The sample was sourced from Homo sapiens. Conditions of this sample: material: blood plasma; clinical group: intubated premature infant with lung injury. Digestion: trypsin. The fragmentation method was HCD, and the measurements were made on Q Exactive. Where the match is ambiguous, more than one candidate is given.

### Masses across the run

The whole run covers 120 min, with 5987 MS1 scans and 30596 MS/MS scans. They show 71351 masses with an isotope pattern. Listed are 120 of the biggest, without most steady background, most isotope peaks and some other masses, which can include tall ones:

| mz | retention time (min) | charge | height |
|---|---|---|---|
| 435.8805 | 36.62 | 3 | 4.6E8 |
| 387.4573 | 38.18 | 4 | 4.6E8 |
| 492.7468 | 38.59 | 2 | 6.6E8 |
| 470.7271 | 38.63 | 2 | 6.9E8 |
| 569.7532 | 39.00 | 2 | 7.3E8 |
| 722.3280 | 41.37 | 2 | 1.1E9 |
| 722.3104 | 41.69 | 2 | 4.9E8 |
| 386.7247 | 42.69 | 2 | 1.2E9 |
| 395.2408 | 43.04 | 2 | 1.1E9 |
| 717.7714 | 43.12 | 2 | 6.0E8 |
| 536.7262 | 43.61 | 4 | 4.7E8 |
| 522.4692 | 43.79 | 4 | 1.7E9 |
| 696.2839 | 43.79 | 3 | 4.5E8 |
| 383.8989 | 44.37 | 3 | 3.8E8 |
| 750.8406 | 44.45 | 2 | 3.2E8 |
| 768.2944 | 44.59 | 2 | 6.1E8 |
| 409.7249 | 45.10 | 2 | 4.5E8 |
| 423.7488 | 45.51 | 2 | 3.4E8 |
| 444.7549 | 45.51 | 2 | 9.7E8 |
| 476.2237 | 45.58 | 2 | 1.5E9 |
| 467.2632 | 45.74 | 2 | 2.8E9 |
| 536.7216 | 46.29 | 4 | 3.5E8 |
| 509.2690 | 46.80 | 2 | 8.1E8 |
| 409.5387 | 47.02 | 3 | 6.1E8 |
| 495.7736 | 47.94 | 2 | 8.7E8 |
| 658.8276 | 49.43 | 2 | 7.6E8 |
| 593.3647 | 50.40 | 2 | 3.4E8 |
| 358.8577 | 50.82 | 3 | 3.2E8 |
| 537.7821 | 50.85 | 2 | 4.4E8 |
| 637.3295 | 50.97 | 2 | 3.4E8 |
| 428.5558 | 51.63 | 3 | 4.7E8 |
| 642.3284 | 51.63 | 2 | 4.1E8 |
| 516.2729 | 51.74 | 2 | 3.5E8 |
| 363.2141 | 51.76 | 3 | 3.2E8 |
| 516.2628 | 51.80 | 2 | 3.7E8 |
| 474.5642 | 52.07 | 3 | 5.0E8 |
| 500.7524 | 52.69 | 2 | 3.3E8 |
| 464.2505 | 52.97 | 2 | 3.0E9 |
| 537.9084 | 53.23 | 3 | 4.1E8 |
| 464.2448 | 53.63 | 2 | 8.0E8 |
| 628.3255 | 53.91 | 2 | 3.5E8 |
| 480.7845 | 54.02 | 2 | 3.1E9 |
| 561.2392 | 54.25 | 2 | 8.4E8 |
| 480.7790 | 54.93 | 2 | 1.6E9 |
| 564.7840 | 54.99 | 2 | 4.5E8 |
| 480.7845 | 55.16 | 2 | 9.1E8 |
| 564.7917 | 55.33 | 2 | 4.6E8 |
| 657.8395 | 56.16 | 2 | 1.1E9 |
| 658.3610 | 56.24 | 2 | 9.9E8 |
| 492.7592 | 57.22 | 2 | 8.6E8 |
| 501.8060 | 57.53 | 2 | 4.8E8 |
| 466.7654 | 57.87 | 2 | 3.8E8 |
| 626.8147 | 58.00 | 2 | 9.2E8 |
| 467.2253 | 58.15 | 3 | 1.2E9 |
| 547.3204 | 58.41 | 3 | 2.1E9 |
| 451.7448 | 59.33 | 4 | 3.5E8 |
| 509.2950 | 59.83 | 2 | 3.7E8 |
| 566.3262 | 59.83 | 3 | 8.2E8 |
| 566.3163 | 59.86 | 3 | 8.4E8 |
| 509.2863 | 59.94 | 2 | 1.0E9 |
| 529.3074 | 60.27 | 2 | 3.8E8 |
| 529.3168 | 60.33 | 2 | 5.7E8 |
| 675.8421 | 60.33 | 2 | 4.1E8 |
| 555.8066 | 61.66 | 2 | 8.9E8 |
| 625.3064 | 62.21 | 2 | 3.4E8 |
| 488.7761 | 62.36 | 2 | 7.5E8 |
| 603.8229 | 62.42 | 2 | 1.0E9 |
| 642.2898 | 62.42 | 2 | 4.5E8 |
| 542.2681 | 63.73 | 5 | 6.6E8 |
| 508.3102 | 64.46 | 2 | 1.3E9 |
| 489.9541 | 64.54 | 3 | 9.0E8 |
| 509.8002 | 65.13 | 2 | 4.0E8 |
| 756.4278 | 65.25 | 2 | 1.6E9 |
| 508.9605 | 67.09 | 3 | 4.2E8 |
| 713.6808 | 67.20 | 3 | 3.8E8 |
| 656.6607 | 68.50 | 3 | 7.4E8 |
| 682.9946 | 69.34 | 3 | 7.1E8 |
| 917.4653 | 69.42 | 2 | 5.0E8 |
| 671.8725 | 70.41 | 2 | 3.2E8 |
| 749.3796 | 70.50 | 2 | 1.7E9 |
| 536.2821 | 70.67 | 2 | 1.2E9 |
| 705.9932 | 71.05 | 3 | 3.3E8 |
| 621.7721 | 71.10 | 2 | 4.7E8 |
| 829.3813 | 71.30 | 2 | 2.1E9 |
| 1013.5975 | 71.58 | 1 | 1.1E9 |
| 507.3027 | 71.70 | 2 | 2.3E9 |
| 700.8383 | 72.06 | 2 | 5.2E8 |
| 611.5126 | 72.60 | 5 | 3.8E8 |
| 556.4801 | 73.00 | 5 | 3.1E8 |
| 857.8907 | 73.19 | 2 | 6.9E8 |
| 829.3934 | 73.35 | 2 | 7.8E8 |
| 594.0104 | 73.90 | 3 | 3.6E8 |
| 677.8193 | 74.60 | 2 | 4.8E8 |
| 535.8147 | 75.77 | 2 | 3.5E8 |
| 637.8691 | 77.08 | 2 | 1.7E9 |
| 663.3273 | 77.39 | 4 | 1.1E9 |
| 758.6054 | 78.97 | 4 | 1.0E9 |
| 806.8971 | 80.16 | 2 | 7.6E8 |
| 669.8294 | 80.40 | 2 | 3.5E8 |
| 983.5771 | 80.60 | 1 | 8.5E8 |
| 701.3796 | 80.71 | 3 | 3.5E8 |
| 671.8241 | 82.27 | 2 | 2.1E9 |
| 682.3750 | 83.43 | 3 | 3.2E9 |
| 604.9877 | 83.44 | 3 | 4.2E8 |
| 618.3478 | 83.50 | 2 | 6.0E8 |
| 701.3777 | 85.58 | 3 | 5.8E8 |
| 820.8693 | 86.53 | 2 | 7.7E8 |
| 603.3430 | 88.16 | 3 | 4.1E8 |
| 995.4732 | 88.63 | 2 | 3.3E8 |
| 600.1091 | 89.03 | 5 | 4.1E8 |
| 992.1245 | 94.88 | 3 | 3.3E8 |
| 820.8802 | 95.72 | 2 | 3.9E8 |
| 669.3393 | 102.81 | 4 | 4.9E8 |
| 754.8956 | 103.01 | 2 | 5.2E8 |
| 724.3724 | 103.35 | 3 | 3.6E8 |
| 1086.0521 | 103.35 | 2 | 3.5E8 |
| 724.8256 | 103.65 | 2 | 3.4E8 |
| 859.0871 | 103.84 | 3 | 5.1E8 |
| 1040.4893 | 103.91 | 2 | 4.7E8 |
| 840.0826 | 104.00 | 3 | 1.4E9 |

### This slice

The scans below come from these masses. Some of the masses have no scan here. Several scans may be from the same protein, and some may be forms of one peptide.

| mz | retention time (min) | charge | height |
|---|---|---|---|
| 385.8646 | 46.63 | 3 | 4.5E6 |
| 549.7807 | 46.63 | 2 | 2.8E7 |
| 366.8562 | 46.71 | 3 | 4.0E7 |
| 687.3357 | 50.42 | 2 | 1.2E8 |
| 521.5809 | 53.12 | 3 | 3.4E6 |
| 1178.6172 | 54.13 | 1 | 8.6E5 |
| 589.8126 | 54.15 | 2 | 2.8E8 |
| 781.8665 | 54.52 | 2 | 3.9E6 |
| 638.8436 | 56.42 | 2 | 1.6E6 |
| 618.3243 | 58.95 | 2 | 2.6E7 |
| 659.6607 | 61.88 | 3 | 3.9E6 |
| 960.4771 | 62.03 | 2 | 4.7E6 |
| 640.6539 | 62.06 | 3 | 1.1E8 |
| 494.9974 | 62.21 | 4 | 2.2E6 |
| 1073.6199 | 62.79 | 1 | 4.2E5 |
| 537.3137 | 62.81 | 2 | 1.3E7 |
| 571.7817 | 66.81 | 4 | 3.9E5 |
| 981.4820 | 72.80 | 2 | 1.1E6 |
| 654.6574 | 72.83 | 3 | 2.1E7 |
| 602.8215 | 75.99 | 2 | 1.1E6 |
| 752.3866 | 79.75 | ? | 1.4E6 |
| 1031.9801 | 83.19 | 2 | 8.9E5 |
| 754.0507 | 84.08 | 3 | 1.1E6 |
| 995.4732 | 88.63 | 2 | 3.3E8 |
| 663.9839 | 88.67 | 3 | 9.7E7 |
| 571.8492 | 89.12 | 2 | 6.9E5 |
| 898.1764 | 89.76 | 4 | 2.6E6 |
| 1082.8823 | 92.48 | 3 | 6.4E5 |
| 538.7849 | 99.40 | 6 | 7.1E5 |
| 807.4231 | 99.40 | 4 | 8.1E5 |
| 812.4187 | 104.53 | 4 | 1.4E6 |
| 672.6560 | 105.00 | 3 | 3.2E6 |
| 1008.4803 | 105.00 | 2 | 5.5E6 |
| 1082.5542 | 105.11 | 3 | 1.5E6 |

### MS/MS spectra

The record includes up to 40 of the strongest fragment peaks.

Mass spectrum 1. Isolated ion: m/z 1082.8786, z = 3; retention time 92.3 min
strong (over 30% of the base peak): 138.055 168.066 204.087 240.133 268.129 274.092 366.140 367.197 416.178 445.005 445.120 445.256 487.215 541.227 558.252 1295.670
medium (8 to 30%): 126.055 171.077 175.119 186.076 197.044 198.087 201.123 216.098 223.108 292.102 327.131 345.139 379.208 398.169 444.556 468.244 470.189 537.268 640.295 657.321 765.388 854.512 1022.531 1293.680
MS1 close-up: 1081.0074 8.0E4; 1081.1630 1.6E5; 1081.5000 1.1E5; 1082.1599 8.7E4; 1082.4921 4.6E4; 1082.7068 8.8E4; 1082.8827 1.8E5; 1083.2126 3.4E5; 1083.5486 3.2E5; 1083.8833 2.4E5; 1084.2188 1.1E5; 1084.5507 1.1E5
Best hit: [+57.0215]-GTEAAAVPEVELSDQPENTFLHPIIQIDR (confidence 25%)
Protein: Thyroxine-binding globulin (SERPINA7, P05543), if the peptide is right
Peak assignments: [(175.119, "y1"), (198.087, "b2-18"), (216.098, "b2"), (327.131, "b3-18"), (345.139, "b3"), (398.169, "b4-18"), (416.178, "b4"), (470.189, "internal-DQPE"), (487.215, "b5"), (558.252, "b6"), (657.321, "b7"), (854.512, "y7"), (1295.670, "y22(2+)")]

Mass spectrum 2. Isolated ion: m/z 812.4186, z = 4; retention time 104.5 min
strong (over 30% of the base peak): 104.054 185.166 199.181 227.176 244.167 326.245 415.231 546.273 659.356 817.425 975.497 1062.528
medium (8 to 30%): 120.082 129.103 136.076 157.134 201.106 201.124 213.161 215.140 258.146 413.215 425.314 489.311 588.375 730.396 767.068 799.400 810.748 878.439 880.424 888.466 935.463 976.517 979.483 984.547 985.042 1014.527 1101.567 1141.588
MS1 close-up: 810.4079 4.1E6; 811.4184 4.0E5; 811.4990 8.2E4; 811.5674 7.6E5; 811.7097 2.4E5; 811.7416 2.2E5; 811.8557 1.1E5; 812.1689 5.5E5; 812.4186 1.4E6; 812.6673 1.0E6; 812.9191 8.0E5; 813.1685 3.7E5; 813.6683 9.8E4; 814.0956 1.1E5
Best hit: LLVVYPWTQRFFDSFGNLSSASAIMGNPK selected as M+1 (confidence 90%)
Protein: Hemoglobin subunit gamma-2 (HBG2, P69892) (or a close relative)
Peak assignments: [(104.054, "M immonium"), (120.082, "F immonium"), (129.103, "y1-18"), (136.076, "Y immonium"), (185.166, "internal-LV-28"), (199.181, "a2"), (201.124, "internal-LS"), (213.161, "internal-LV"), (227.176, "b2"), (244.167, "y2"), (326.245, "b3"), (415.231, "y4"), (425.314, "b4"), (546.273, "y5"), (588.375, "b5"), (659.356, "y6"), (730.396, "y7"), (817.425, "y8"), (888.466, "y9"), (975.497, "y10"), (1062.528, "y11")]

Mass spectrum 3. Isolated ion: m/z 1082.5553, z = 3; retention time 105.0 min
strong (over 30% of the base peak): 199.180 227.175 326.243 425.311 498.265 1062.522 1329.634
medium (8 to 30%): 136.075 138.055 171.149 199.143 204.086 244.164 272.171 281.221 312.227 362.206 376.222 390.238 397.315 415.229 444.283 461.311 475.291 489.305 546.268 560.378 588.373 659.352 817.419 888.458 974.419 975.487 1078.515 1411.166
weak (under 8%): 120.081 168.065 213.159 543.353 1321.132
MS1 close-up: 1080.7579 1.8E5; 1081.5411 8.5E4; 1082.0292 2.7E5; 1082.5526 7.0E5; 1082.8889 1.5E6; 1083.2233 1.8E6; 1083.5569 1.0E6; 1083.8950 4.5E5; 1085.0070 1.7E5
Best hit: LLVVYPWTQRFFDSFGNLSSASAIMGNPK (confidence 90%)
Protein: Hemoglobin subunit gamma-2 (HBG2, P69892) (or a close relative)
Peak assignments: [(120.081, "F immonium"), (136.075, "Y immonium"), (171.149, "internal-VV-28"), (199.143, "internal-VV"), (199.180, "a2"), (213.159, "internal-LV"), (227.175, "b2"), (244.164, "y2"), (312.227, "internal-LVV"), (326.243, "b3"), (362.206, "internal-VVY"), (397.315, "a4"), (415.229, "y4"), (425.311, "b4"), (475.291, "internal-LVVY"), (546.268, "y5"), (560.378, "a5"), (588.373, "b5"), (659.352, "y6"), (817.419, "y8"), (888.458, "y9"), (975.487, "y10"), (1062.522, "y11"), (1321.132, "y24-17(2+)"), (1329.634, "y24(2+)"), (1411.166, "y25(2+)")]

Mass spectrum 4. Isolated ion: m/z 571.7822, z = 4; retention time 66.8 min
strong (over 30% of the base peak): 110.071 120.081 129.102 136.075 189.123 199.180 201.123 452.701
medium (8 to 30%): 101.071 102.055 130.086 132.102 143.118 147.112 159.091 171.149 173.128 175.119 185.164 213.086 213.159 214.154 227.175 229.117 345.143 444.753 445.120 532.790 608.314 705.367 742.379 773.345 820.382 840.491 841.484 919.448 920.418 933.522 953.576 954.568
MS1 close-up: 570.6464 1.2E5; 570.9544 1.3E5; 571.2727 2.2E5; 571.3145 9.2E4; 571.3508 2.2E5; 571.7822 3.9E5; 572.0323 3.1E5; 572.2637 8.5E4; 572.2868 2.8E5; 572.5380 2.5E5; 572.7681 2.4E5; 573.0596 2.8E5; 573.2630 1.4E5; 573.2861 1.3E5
Best hit: no peptide assigned

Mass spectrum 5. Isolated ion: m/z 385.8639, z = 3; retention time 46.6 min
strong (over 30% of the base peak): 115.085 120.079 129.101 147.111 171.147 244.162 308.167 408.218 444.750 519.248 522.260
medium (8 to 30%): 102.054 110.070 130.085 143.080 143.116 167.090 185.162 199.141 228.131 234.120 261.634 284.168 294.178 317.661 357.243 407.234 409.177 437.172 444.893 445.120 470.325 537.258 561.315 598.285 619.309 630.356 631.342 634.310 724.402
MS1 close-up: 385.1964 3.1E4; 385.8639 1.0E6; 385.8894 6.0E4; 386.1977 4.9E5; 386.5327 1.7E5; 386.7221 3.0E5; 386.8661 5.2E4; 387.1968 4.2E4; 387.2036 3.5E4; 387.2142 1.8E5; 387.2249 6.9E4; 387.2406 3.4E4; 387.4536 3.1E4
Best hit: [+57.0215]-LHVDPENFK (confidence 60%); alternatively LH[+57.0215]VDPENFK (confidence 10%)
Too few site-determining ions to place the modification firmly.
Protein: Hemoglobin subunit gamma-2 (HBG2, P69892) (or a close relative), if the peptide is right
Peak assignments for the first candidate: [(102.054, "E immonium"), (110.070, "H immonium"), (120.079, "F immonium"), (129.101, "y1-18"), (130.085, "y1-17"), (143.116, "a1"), (147.111, "y1"), (261.634, "b4(2+)"), (294.178, "y2"), (308.167, "b2"), (317.661, "y5(2+)"), (407.234, "b3"), (408.218, "y3"), (519.248, "y4-18"), (522.260, "b4"), (537.258, "y4"), (619.309, "b5"), (634.310, "y5")]

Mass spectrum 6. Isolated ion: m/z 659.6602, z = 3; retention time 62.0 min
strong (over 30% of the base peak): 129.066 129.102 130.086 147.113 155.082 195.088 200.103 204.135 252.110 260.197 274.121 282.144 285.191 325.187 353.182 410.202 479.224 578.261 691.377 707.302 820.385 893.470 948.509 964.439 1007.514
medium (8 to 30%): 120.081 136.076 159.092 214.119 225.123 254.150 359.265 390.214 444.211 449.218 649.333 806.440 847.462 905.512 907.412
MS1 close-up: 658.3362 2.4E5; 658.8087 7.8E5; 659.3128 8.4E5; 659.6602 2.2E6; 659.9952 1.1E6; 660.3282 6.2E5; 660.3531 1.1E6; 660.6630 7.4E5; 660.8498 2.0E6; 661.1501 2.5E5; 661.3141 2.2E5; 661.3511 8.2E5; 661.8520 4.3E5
Best hit: [+57.0215]-GHFTEEDKATITSLWGK (confidence 20%); alternatively GH[+57.0215]FTEEDKATITSLWGK (confidence 10%)
Too few site-determining ions to place the modification firmly.
Protein: Hemoglobin subunit gamma-2 (HBG2, P69892) (or a close relative), if the peptide is right
Peak assignments for the first candidate: [(120.081, "F immonium"), (129.102, "y1-18"), (130.086, "y1-17"), (147.113, "y1"), (159.092, "W immonium"), (204.135, "y2"), (252.110, "b2"), (390.214, "y3"), (444.211, "internal-EDKA"), (578.261, "b10-18(2+)"), (691.377, "y6"), (905.512, "y8")]

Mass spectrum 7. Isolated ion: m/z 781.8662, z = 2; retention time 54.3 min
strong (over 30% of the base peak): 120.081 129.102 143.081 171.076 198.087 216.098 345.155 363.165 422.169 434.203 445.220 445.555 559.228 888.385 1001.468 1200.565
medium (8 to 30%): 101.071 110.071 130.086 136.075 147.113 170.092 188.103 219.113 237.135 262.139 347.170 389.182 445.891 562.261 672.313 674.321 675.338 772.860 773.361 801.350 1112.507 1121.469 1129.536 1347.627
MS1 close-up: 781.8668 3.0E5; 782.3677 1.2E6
Best hit: [+57.0215]-GTFAQLSELHC[+57.0215]DK (confidence 75%)
Protein: Hemoglobin subunit gamma-2 (HBG2, P69892) (or a close relative), if the peptide is right
Peak assignments: [(101.071, "Q immonium"), (110.071, "H immonium"), (120.081, "F immonium"), (129.102, "y1-18"), (130.086, "y1-17"), (147.113, "y1"), (188.103, "a2"), (198.087, "b2-18"), (216.098, "b2"), (219.113, "internal-FA"), (262.139, "y2"), (345.155, "b3-18"), (347.170, "internal-FAQ"), (363.165, "b3"), (422.169, "y3"), (434.203, "b4"), (559.228, "y4"), (562.261, "b5"), (672.313, "y5"), (674.321, "y11(2+)"), (675.338, "b6"), (772.860, "prec-18(2+)"), (773.361, "prec-18(2+) 13C"), (801.350, "y6"), (888.385, "y7"), (1001.468, "y8"), (1112.507, "y9-17"), (1129.536, "y9"), (1200.565, "y10"), (1347.627, "y11")]

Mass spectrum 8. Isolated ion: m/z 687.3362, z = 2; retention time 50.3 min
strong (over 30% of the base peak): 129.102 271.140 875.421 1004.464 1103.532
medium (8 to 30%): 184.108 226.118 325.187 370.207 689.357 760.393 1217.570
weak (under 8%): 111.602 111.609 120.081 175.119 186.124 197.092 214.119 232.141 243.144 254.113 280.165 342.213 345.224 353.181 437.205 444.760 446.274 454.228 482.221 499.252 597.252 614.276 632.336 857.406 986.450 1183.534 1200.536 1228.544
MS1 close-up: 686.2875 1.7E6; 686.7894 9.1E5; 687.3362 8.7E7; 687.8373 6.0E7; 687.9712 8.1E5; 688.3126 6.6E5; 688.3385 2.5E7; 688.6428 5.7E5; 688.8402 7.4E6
Best hit: [+57.0215]-VNVEDAGGETLGR (confidence 75%)
Protein: Hemoglobin subunit gamma-2 (HBG2, P69892) (or a close relative), if the peptide is right
Peak assignments: [(129.102, "a1"), (175.119, "y1"), (186.124, "internal-NV-28"), (214.119, "internal-NV"), (232.141, "y2"), (243.144, "a2"), (254.113, "b2-17"), (271.140, "b2"), (342.213, "a3"), (345.224, "y3"), (353.181, "b3-17"), (370.207, "b3"), (446.274, "y4"), (482.221, "b4-17"), (499.252, "b4"), (597.252, "b5-17"), (614.276, "b5"), (632.336, "y6"), (689.357, "y7"), (760.393, "y8"), (857.406, "y9-18"), (875.421, "y9"), (986.450, "y10-18"), (1004.464, "y10"), (1103.532, "y11"), (1200.536, "y12-17"), (1217.570, "y12")]

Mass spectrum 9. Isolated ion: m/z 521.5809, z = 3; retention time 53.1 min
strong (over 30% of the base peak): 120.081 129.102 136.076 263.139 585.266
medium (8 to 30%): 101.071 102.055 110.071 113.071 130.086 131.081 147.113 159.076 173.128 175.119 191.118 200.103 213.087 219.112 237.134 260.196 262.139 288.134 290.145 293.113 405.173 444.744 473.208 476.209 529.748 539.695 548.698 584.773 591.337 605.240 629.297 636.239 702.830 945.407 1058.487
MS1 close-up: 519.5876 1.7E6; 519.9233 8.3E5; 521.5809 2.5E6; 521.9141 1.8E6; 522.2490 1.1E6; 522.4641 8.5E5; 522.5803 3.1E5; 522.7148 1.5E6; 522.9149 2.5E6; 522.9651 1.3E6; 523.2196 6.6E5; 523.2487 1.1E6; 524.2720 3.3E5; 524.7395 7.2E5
Best hit: GTFAQLSELH[+57.0215]C[+57.0215]DK (confidence 55%); alternatively GTFAQLSE[+57.0215]LHC[+57.0215]DK (confidence 15%)
Too few site-determining ions to place the modification firmly.
Protein: Hemoglobin subunit gamma-2 (HBG2, P69892) (or a close relative), if the peptide is right
Peak assignments for the first candidate: [(101.071, "Q immonium"), (102.055, "E immonium"), (110.071, "H immonium"), (120.081, "F immonium"), (129.102, "y1-18"), (130.086, "y1-17"), (131.081, "a2"), (147.113, "y1"), (159.076, "b2"), (191.118, "internal-FA-28"), (200.103, "internal-AQ"), (219.112, "internal-FA"), (262.139, "y2"), (288.134, "b3-18"), (473.208, "y7(2+)"), (529.748, "y8(2+)"), (584.773, "y9-18(2+)"), (585.266, "y9-17(2+)"), (629.297, "y10(2+)"), (702.830, "y11(2+)"), (945.407, "y7"), (1058.487, "y8")]

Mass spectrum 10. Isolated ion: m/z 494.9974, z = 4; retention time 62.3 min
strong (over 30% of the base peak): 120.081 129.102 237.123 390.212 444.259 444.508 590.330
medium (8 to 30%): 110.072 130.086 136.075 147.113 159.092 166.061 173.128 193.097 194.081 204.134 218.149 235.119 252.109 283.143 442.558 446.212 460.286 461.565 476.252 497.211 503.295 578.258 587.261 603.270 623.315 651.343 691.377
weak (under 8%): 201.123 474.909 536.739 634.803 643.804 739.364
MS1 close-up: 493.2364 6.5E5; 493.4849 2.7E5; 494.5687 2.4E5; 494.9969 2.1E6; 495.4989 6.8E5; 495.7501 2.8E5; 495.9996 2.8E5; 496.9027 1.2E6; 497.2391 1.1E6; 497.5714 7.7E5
Best hit: [+57.0215]-GHFTEEDKATITSLWGK (confidence 50%); alternatively GH[+57.0215]FTEEDKATITSLWGK (confidence 25%)
Too few site-determining ions to place the modification firmly.
Protein: Hemoglobin subunit gamma-2 (HBG2, P69892) (or a close relative), if the peptide is right
Peak assignments for the first candidate: [(110.072, "H immonium"), (120.081, "F immonium"), (129.102, "y1-18"), (130.086, "y1-17"), (147.113, "y1"), (159.092, "W immonium"), (173.128, "internal-SL-28"), (201.123, "internal-SL"), (204.134, "y2"), (252.109, "b2"), (390.212, "y3"), (503.295, "y4"), (536.739, "b9(2+)"), (578.258, "b10-18(2+)"), (587.261, "b10(2+)"), (590.330, "y5"), (634.803, "b11-18(2+)"), (643.804, "b11(2+)"), (691.377, "y6")]

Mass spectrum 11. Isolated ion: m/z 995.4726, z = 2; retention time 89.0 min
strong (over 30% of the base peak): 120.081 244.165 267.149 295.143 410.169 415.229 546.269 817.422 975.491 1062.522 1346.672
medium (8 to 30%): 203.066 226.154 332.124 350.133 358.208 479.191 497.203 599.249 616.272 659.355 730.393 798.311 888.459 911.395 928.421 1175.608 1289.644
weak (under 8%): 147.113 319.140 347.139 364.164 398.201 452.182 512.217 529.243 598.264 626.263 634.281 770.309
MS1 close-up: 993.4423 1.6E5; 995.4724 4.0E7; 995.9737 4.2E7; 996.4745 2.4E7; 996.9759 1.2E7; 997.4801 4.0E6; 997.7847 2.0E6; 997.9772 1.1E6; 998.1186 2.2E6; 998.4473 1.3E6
Against scan 3, this peptide measures about 1255.71 Da lighter. Recurring here: scan 3's y2, y4, y5, y6, y8, y9, y10 and y11.
Best hit: FFDSFGNLSSASAIMGNPK (confidence 99%)
Protein: Hemoglobin subunit gamma-2 (HBG2, P69892) (or a close relative)
Peak assignments: [(120.081, "F immonium"), (147.113, "y1"), (203.066, "internal-DS"), (226.154, "y2-18"), (244.165, "y2"), (267.149, "a2"), (295.143, "b2"), (319.140, "internal-FGN"), (332.124, "internal-FDS-18"), (350.133, "internal-FDS"), (358.208, "y3"), (398.201, "y4-17"), (410.169, "b3"), (415.229, "y4"), (479.191, "b4-18"), (497.203, "b4"), (529.243, "y5-17"), (546.269, "y5"), (626.263, "b5-18"), (659.355, "y6"), (730.393, "y7"), (798.311, "b7-17"), (817.422, "y8"), (888.459, "y9"), (911.395, "b8-17"), (928.421, "b8"), (975.491, "y10"), (1062.522, "y11"), (1175.608, "y12"), (1289.644, "y13"), (1346.672, "y14")]

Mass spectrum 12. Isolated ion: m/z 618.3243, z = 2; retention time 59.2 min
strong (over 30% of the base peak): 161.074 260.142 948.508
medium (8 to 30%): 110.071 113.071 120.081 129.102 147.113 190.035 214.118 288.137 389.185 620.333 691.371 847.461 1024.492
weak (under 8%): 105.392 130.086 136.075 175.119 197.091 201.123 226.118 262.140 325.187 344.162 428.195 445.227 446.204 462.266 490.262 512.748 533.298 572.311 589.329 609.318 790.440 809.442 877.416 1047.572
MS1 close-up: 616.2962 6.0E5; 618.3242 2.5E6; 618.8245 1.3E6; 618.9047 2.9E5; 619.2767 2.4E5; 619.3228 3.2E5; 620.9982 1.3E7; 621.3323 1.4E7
Best hit: [+57.0215]-MVTGVASALSSR (confidence 80%); alternatively M[+57.0215]VTGVASALSSR (confidence 10%)
Too few site-determining ions to place the modification firmly.
Protein: Hemoglobin subunit gamma-2 (HBG2, P69892) (or a close relative)
Peak assignments for the first candidate: [(161.074, "a1"), (175.119, "y1"), (201.123, "internal-VT"), (260.142, "a2"), (288.137, "b2"), (389.185, "b3"), (428.195, "b4-18"), (446.204, "b4"), (462.266, "y4"), (533.298, "y5"), (609.318, "prec-18(2+)"), (620.333, "y6"), (691.371, "y7"), (790.440, "y8"), (847.461, "y9"), (948.508, "y10"), (1047.572, "y11")]

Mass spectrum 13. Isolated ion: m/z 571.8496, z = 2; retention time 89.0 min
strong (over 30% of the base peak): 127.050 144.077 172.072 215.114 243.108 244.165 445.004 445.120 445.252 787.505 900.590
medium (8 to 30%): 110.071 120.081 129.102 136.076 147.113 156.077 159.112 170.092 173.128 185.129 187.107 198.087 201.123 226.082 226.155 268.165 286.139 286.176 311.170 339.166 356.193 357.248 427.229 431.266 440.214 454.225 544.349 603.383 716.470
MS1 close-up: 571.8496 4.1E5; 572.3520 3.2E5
Best hit: [+57.0215]-NALALFVLPK (confidence 75%)
Protein: Thyroxine-binding globulin (SERPINA7, P05543), if the peptide is right
Peak assignments: [(120.081, "F immonium"), (129.102, "y1-18"), (144.077, "a1"), (147.113, "y1"), (172.072, "b1"), (185.129, "internal-AL"), (215.114, "a2"), (226.082, "b2-17"), (226.155, "y2-18"), (243.108, "b2"), (244.165, "y2"), (339.166, "b3-17"), (356.193, "b3"), (357.248, "y3"), (427.229, "b4"), (431.266, "internal-ALFV"), (603.383, "y5"), (716.470, "y6"), (787.505, "y7"), (900.590, "y8")]

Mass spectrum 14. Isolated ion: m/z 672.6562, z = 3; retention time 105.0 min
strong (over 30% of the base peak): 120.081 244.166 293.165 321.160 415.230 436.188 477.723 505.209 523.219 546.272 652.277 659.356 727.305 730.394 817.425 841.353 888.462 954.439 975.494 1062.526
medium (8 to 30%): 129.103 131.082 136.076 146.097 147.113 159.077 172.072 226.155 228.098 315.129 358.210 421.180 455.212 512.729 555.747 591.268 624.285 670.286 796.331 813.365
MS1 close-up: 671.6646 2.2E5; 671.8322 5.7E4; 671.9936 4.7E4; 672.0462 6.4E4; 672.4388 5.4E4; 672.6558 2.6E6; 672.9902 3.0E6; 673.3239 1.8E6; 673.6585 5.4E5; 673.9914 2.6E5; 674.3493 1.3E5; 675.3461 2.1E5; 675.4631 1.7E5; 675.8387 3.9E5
Compared with scan 11, this peptide measures about 26.02 Da heavier. Shared peaks include scan 11's y4, y5, y6, y7, y8, y9, y10 and y11. Shifted by that mass: scan 11's b2 to 321.160, b3 to 436.188, b4 to 523.219, b8 to 954.439.
Best hit: [+26.0157]-FFDSFGNLSSASAIMGNPK (confidence 90%)
Protein: Hemoglobin subunit gamma-2 (HBG2, P69892) (or a close relative)
Peak assignments: [(120.081, "F immonium"), (129.103, "y1-18"), (131.082, "internal-SA-28"), (146.097, "a1"), (147.113, "y1"), (159.077, "internal-SA"), (172.072, "internal-GN"), (226.155, "y2-18"), (244.166, "y2"), (293.165, "a2"), (321.160, "b2"), (358.210, "y3"), (415.230, "y4"), (436.188, "b3"), (505.209, "b4-18"), (523.219, "b4"), (546.272, "y5"), (652.277, "b5-18"), (659.356, "y6"), (670.286, "b5"), (727.305, "b6"), (730.394, "y7"), (817.425, "y8"), (841.353, "b7"), (888.462, "y9"), (954.439, "b8"), (975.494, "y10"), (1062.526, "y11")]

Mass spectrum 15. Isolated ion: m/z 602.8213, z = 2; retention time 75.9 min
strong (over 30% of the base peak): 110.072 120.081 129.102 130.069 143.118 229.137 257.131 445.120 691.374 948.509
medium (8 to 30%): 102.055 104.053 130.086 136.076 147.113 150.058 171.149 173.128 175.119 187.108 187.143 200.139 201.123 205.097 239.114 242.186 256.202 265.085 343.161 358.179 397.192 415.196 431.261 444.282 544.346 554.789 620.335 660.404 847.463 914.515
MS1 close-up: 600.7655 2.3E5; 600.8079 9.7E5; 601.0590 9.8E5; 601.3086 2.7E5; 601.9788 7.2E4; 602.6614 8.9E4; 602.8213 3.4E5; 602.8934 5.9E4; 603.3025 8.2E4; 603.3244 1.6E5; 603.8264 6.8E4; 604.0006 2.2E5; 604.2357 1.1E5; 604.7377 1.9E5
Best hit: [+26.0157]-MVTGVASALSSR (confidence 75%)
Protein: Hemoglobin subunit gamma-2 (HBG2, P69892) (or a close relative), if the peptide is right
Peak assignments: [(104.053, "M immonium"), (130.069, "a1"), (175.119, "y1"), (229.137, "a2"), (257.131, "b2"), (358.179, "b3"), (397.192, "b4-18"), (415.196, "b4"), (620.335, "y6"), (691.374, "y7"), (847.463, "y9"), (948.509, "y10")]

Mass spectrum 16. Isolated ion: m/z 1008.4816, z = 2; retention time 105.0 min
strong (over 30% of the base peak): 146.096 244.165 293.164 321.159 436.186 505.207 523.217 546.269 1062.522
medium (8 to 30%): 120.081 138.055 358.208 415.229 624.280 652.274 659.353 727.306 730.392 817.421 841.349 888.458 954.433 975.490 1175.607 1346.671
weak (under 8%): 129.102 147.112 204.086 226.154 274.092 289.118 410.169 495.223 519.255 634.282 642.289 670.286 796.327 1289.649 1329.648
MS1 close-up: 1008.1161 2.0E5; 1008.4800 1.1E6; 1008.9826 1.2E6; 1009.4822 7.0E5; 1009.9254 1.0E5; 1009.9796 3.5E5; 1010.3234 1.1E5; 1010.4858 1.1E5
The same neutral mass as scan 14, at another charge and at about the same time. Recurring here: scan 14's y4, y5, y6, y7, y8, y9, y10 and y11.
Best hit: [+26.0157]-FFDSFGNLSSASAIMGNPK (confidence 90%)
Protein: Hemoglobin subunit gamma-2 (HBG2, P69892) (or a close relative)
Peak assignments: [(120.081, "F immonium"), (129.102, "y1-18"), (146.096, "a1"), (147.112, "y1"), (226.154, "y2-18"), (244.165, "y2"), (293.164, "a2"), (321.159, "b2"), (358.208, "y3"), (415.229, "y4"), (436.186, "b3"), (495.223, "a4"), (505.207, "b4-18"), (523.217, "b4"), (546.269, "y5"), (642.289, "a5"), (652.274, "b5-18"), (659.353, "y6"), (670.286, "b5"), (727.306, "b6"), (730.392, "y7"), (817.421, "y8"), (841.349, "b7"), (888.458, "y9"), (954.433, "b8"), (975.490, "y10"), (1062.522, "y11"), (1175.607, "y12"), (1289.649, "y13"), (1329.648, "y14-17"), (1346.671, "y14")]

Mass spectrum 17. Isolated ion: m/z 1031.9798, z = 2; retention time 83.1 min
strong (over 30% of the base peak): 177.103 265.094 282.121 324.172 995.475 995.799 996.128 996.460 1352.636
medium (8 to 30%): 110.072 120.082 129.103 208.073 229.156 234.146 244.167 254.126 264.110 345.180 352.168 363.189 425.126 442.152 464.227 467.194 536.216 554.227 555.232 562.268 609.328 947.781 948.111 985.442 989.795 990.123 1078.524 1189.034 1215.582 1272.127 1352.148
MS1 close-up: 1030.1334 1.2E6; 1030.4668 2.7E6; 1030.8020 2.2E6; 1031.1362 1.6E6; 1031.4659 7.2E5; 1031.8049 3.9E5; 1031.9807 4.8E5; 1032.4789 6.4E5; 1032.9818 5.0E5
Best hit: [+57.0215]-FFDSFGNLSSASAIM[+15.9949]GNPK (confidence 40%)
Protein: Hemoglobin subunit gamma-2 (HBG2, P69892) (or a close relative), if the peptide is right
Peak assignments: [(120.082, "F immonium"), (129.103, "y1-18"), (177.103, "a1"), (244.167, "y2"), (324.172, "a2"), (352.168, "b2"), (467.194, "b3"), (536.216, "b4-18"), (554.227, "b4"), (562.268, "y5"), (985.442, "b8"), (1078.524, "y11")]

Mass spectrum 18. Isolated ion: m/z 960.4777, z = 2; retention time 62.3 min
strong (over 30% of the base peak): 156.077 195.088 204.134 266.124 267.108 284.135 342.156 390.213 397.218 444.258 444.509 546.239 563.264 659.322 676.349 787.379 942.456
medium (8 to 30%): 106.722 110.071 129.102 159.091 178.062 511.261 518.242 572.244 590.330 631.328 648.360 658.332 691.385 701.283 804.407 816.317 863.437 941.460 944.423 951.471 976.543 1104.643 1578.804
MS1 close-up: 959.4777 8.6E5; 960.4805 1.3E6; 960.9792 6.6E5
Best hit: GHFTEEDKATITSLWGK (confidence 99%)
Protein: Hemoglobin subunit gamma-2 (HBG2, P69892) (or a close relative)
Peak assignments: [(110.071, "H immonium"), (129.102, "y1-18"), (159.091, "W immonium"), (195.088, "b2"), (204.134, "y2"), (342.156, "b3"), (390.213, "y3"), (444.258, "y8-18(2+)"), (572.244, "b5"), (590.330, "y5"), (691.385, "y6"), (701.283, "b6"), (816.317, "b7"), (863.437, "y15(2+)"), (951.471, "prec-18(2+)"), (976.543, "y9"), (1104.643, "y10"), (1578.804, "y14")]

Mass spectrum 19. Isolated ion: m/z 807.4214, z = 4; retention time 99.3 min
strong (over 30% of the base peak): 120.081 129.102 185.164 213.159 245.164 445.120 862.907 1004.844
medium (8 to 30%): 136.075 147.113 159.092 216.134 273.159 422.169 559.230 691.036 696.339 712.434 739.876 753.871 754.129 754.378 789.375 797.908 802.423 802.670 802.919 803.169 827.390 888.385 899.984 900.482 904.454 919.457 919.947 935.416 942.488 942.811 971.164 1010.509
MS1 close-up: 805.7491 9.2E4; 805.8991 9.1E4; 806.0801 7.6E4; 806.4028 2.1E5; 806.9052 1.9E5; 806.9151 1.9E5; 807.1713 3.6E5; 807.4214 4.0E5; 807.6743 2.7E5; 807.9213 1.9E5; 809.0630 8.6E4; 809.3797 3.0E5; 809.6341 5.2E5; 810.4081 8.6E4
Best hit: VLTSLGDAIKHLDDLKGTFAQLSELHC[+57.0215]DK selected as M+2 (confidence 90%)
Protein: Hemoglobin subunit gamma-2 (HBG2, P69892) (or a close relative)
Peak assignments: [(120.081, "F immonium"), (129.102, "y1-18"), (147.113, "y1"), (185.164, "a2"), (213.159, "b2"), (422.169, "y3"), (559.230, "y4"), (802.423, "prec-18(4+)"), (802.670, "prec-17(4+)"), (802.919, "prec-17(4+) 13C"), (803.169, "prec-17(4+) 13C2"), (888.385, "y7"), (904.454, "y24(3+)"), (971.164, "y26(3+)"), (1004.844, "y27(3+)")]

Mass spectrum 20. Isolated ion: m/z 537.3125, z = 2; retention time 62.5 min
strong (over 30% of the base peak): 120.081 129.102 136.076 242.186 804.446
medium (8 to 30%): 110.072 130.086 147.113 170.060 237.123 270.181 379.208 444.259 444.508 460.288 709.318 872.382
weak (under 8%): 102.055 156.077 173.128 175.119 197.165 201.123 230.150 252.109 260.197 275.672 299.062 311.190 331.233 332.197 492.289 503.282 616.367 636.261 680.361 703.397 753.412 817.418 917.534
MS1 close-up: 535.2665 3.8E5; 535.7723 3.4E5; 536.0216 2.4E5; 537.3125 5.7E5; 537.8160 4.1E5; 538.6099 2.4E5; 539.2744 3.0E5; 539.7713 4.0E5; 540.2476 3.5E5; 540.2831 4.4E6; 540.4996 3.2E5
Best hit: [+57.0215]-VLTSLGDAIK (confidence 90%)
Protein: Hemoglobin subunit gamma-2 (HBG2, P69892) (or a close relative)
Peak assignments: [(129.102, "a1"), (130.086, "y1-17"), (147.113, "y1"), (173.128, "internal-SL-28"), (201.123, "internal-SL"), (242.186, "a2"), (260.197, "y2"), (270.181, "b2"), (331.233, "y3"), (503.282, "y5"), (616.367, "y6"), (703.397, "y7"), (804.446, "y8"), (917.534, "y9")]

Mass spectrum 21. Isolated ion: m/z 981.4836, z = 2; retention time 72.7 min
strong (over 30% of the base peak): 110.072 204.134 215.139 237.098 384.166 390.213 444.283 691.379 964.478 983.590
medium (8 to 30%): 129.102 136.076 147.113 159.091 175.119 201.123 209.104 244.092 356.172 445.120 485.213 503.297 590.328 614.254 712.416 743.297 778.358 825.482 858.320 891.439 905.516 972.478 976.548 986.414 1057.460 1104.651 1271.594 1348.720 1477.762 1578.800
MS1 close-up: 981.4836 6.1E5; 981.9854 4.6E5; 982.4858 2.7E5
Relative to scan 18, this peptide measures about 42.01 Da heavier. The peaks in common include scan 18's y2, y3, y5, y6, y9, y10 and y14. Shifted by that mass: that scan's b2 to 237.098, b3 to 384.166, b5 to 614.254, b6 to 743.297, b7 to 858.320.
Best hit: [+42.0106]-GHFTEEDKATITSLWGK (confidence 99%)
Protein: Hemoglobin subunit gamma-2 (HBG2, P69892) (or a close relative)
Peak assignments: [(110.072, "H immonium"), (129.102, "y1-18"), (147.113, "y1"), (159.091, "W immonium"), (201.123, "internal-SL"), (204.134, "y2"), (209.104, "a2"), (215.139, "internal-TI"), (237.098, "b2"), (356.172, "a3"), (384.166, "b3"), (390.213, "y3"), (485.213, "b4"), (503.297, "y4"), (590.328, "y5"), (614.254, "b5"), (691.379, "y6"), (743.297, "b6"), (778.358, "b14-17(2+)"), (858.320, "b7"), (905.516, "y8"), (972.478, "prec-18(2+)"), (976.548, "y9"), (986.414, "b8"), (1057.460, "b9"), (1104.651, "y10"), (1271.594, "b11"), (1348.720, "y12"), (1477.762, "y13"), (1578.800, "y14")]

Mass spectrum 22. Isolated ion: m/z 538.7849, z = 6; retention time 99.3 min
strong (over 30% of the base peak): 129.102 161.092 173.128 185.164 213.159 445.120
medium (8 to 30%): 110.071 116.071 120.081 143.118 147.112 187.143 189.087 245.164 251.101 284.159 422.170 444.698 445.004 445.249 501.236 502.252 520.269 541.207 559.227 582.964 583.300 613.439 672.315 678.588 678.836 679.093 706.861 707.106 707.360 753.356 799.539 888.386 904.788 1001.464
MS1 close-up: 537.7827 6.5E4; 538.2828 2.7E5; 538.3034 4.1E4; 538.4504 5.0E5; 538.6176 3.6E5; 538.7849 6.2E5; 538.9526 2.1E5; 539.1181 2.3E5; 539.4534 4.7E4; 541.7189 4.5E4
Best hit: VLTSLGDAIKHLDDLKGTFAQLSELHC[+57.0215]DK selected as M+3 (confidence 90%)
Protein: Hemoglobin subunit gamma-2 (HBG2, P69892) (or a close relative)
Peak assignments: [(110.071, "H immonium"), (120.081, "F immonium"), (129.102, "y1-18"), (147.112, "y1"), (185.164, "a2"), (213.159, "b2"), (422.170, "y3"), (444.698, "y7(2+)"), (501.236, "y8(2+)"), (559.227, "y4"), (582.964, "y15(3+)"), (583.300, "y15(3+) 13C"), (672.315, "y5"), (753.356, "y13(2+)"), (888.386, "y7"), (1001.464, "y8")]

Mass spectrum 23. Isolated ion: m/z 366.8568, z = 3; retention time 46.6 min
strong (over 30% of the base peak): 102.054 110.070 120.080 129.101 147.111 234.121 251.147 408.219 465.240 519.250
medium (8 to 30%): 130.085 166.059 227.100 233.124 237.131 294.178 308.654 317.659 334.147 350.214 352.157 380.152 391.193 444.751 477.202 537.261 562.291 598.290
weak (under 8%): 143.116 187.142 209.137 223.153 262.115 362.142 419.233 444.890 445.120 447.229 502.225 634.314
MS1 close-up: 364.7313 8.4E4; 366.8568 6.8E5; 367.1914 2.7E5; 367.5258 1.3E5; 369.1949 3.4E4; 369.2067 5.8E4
Best hit: LHVDPENFK (confidence 99%)
Protein: Hemoglobin subunit gamma-2 (HBG2, P69892) (or a close relative)
Peak assignments: [(102.054, "E immonium"), (110.070, "H immonium"), (120.080, "F immonium"), (129.101, "y1-18"), (130.085, "y1-17"), (147.111, "y1"), (209.137, "internal-HV-28"), (223.153, "a2"), (227.100, "internal-PE"), (233.124, "b4(2+)"), (234.121, "internal-NF-28"), (237.131, "internal-HV"), (251.147, "b2"), (262.115, "internal-NF"), (294.178, "y2"), (308.654, "y5-18(2+)"), (317.659, "y5(2+)"), (350.214, "b3"), (352.157, "internal-HVD"), (391.193, "y3-17"), (408.219, "y3"), (447.229, "b4-18"), (465.240, "b4"), (519.250, "y4-18"), (537.261, "y4"), (562.291, "b5"), (634.314, "y5")]

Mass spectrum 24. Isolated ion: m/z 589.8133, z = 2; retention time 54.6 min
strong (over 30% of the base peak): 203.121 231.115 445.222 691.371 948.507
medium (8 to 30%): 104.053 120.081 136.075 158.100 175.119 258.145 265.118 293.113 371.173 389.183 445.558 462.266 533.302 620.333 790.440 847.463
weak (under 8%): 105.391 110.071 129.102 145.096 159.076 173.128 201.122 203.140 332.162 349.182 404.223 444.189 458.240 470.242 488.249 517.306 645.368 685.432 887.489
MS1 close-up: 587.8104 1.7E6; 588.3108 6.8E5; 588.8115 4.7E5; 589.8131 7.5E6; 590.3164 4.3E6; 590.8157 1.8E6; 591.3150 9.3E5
Best hit: MVTGVASALSSR (confidence 99%)
Protein: Hemoglobin subunit gamma-2 (HBG2, P69892) (or a close relative)
Peak assignments: [(104.053, "M immonium"), (159.076, "internal-TG"), (173.128, "internal-VT-28"), (175.119, "y1"), (201.122, "internal-VT"), (203.121, "a2"), (231.115, "b2"), (258.145, "internal-VTG"), (332.162, "b3"), (349.182, "y3"), (371.173, "b4-18"), (389.183, "b4"), (462.266, "y4"), (470.242, "b5-18"), (488.249, "b5"), (533.302, "y5"), (620.333, "y6"), (691.371, "y7"), (790.440, "y8"), (847.463, "y9"), (948.507, "y10")]

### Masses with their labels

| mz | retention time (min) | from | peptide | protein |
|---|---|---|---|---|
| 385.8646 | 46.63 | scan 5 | [+57.0215]-LHVDPENFK (uncertain) | HBG2 (or a close relative), if the peptide is right |
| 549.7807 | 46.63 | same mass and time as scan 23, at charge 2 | LHVDPENFK | HBG2 (or a close relative) |
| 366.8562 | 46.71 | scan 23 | LHVDPENFK | HBG2 (or a close relative) |
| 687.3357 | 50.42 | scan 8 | [+57.0215]-VNVEDAGGETLGR (uncertain) | HBG2 (or a close relative), if the peptide is right |
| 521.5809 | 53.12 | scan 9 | GTFAQLSELH[+57.0215]C[+57.0215]DK (uncertain) | HBG2 (or a close relative), if the peptide is right |
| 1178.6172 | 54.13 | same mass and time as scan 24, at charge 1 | MVTGVASALSSR | HBG2 (or a close relative) |
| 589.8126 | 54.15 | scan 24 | MVTGVASALSSR | HBG2 (or a close relative) |
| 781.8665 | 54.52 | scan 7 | [+57.0215]-GTFAQLSELHC[+57.0215]DK (uncertain) | HBG2 (or a close relative), if the peptide is right |
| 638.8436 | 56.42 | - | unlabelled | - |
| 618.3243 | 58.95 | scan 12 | [+57.0215]-MVTGVASALSSR (site uncertain) | HBG2 (or a close relative) |
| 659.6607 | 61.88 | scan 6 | [+57.0215]-GHFTEEDKATITSLWGK (only a guess) | HBG2 (or a close relative), if the peptide is right |
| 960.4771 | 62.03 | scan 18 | GHFTEEDKATITSLWGK | HBG2 (or a close relative) |
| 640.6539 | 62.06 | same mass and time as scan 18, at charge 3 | GHFTEEDKATITSLWGK | HBG2 (or a close relative) |
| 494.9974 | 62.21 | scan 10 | [+57.0215]-GHFTEEDKATITSLWGK (only a guess) | HBG2 (or a close relative), if the peptide is right |
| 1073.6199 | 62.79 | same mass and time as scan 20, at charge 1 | [+57.0215]-VLTSLGDAIK | HBG2 (or a close relative) |
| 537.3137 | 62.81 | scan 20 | [+57.0215]-VLTSLGDAIK | HBG2 (or a close relative) |
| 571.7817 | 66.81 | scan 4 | unlabelled | - |
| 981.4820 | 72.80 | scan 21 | [+42.0106]-GHFTEEDKATITSLWGK | HBG2 (or a close relative) |
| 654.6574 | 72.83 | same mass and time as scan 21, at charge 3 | [+42.0106]-GHFTEEDKATITSLWGK | HBG2 (or a close relative) |
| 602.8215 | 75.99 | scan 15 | [+26.0157]-MVTGVASALSSR (uncertain) | HBG2 (or a close relative), if the peptide is right |
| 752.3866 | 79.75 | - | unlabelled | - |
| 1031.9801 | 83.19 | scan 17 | [+57.0215]-FFDSFGNLSSASAIM[+15.9949]GNPK (only a guess) | HBG2 (or a close relative), if the peptide is right |
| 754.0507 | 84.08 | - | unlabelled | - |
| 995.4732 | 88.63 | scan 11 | FFDSFGNLSSASAIMGNPK | HBG2 (or a close relative) |
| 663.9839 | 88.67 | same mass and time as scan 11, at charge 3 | FFDSFGNLSSASAIMGNPK | HBG2 (or a close relative) |
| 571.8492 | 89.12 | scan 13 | [+57.0215]-NALALFVLPK (uncertain) | SERPINA7, if the peptide is right |
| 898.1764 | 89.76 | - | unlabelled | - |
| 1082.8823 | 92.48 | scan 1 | [+57.0215]-GTEAAAVPEVELSDQPENTFLHPIIQIDR (only a guess) | SERPINA7, if the peptide is right |
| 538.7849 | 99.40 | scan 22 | VLTSLGDAIKHLDDLKGTFAQLSELHC[+57.0215]DK selected as M+3 | HBG2 (or a close relative) |
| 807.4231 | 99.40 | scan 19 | VLTSLGDAIKHLDDLKGTFAQLSELHC[+57.0215]DK selected as M+2 | HBG2 (or a close relative) |
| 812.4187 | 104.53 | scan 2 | LLVVYPWTQRFFDSFGNLSSASAIMGNPK selected as M+1 | HBG2 (or a close relative) |
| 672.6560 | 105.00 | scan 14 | [+26.0157]-FFDSFGNLSSASAIMGNPK | HBG2 (or a close relative) |
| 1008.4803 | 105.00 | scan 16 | [+26.0157]-FFDSFGNLSSASAIMGNPK | HBG2 (or a close relative) |
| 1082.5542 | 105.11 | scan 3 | LLVVYPWTQRFFDSFGNLSSASAIMGNPK | HBG2 (or a close relative) |

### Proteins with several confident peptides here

- Scans 2, 3, 11, 12, 14, 16, 18, 19, 20, 21, 22, 23 and 24: 7 peptides of Hemoglobin subunit gamma-2 (HBG2, P69892). These scans cover residues 2-18, 32-60, 68-105 and 134-145 of its 147 residues. 4 of the peptides could also come from a close relative. Scans 5, 6, 7, 8, 9, 10, 15 and 17 may belong here too.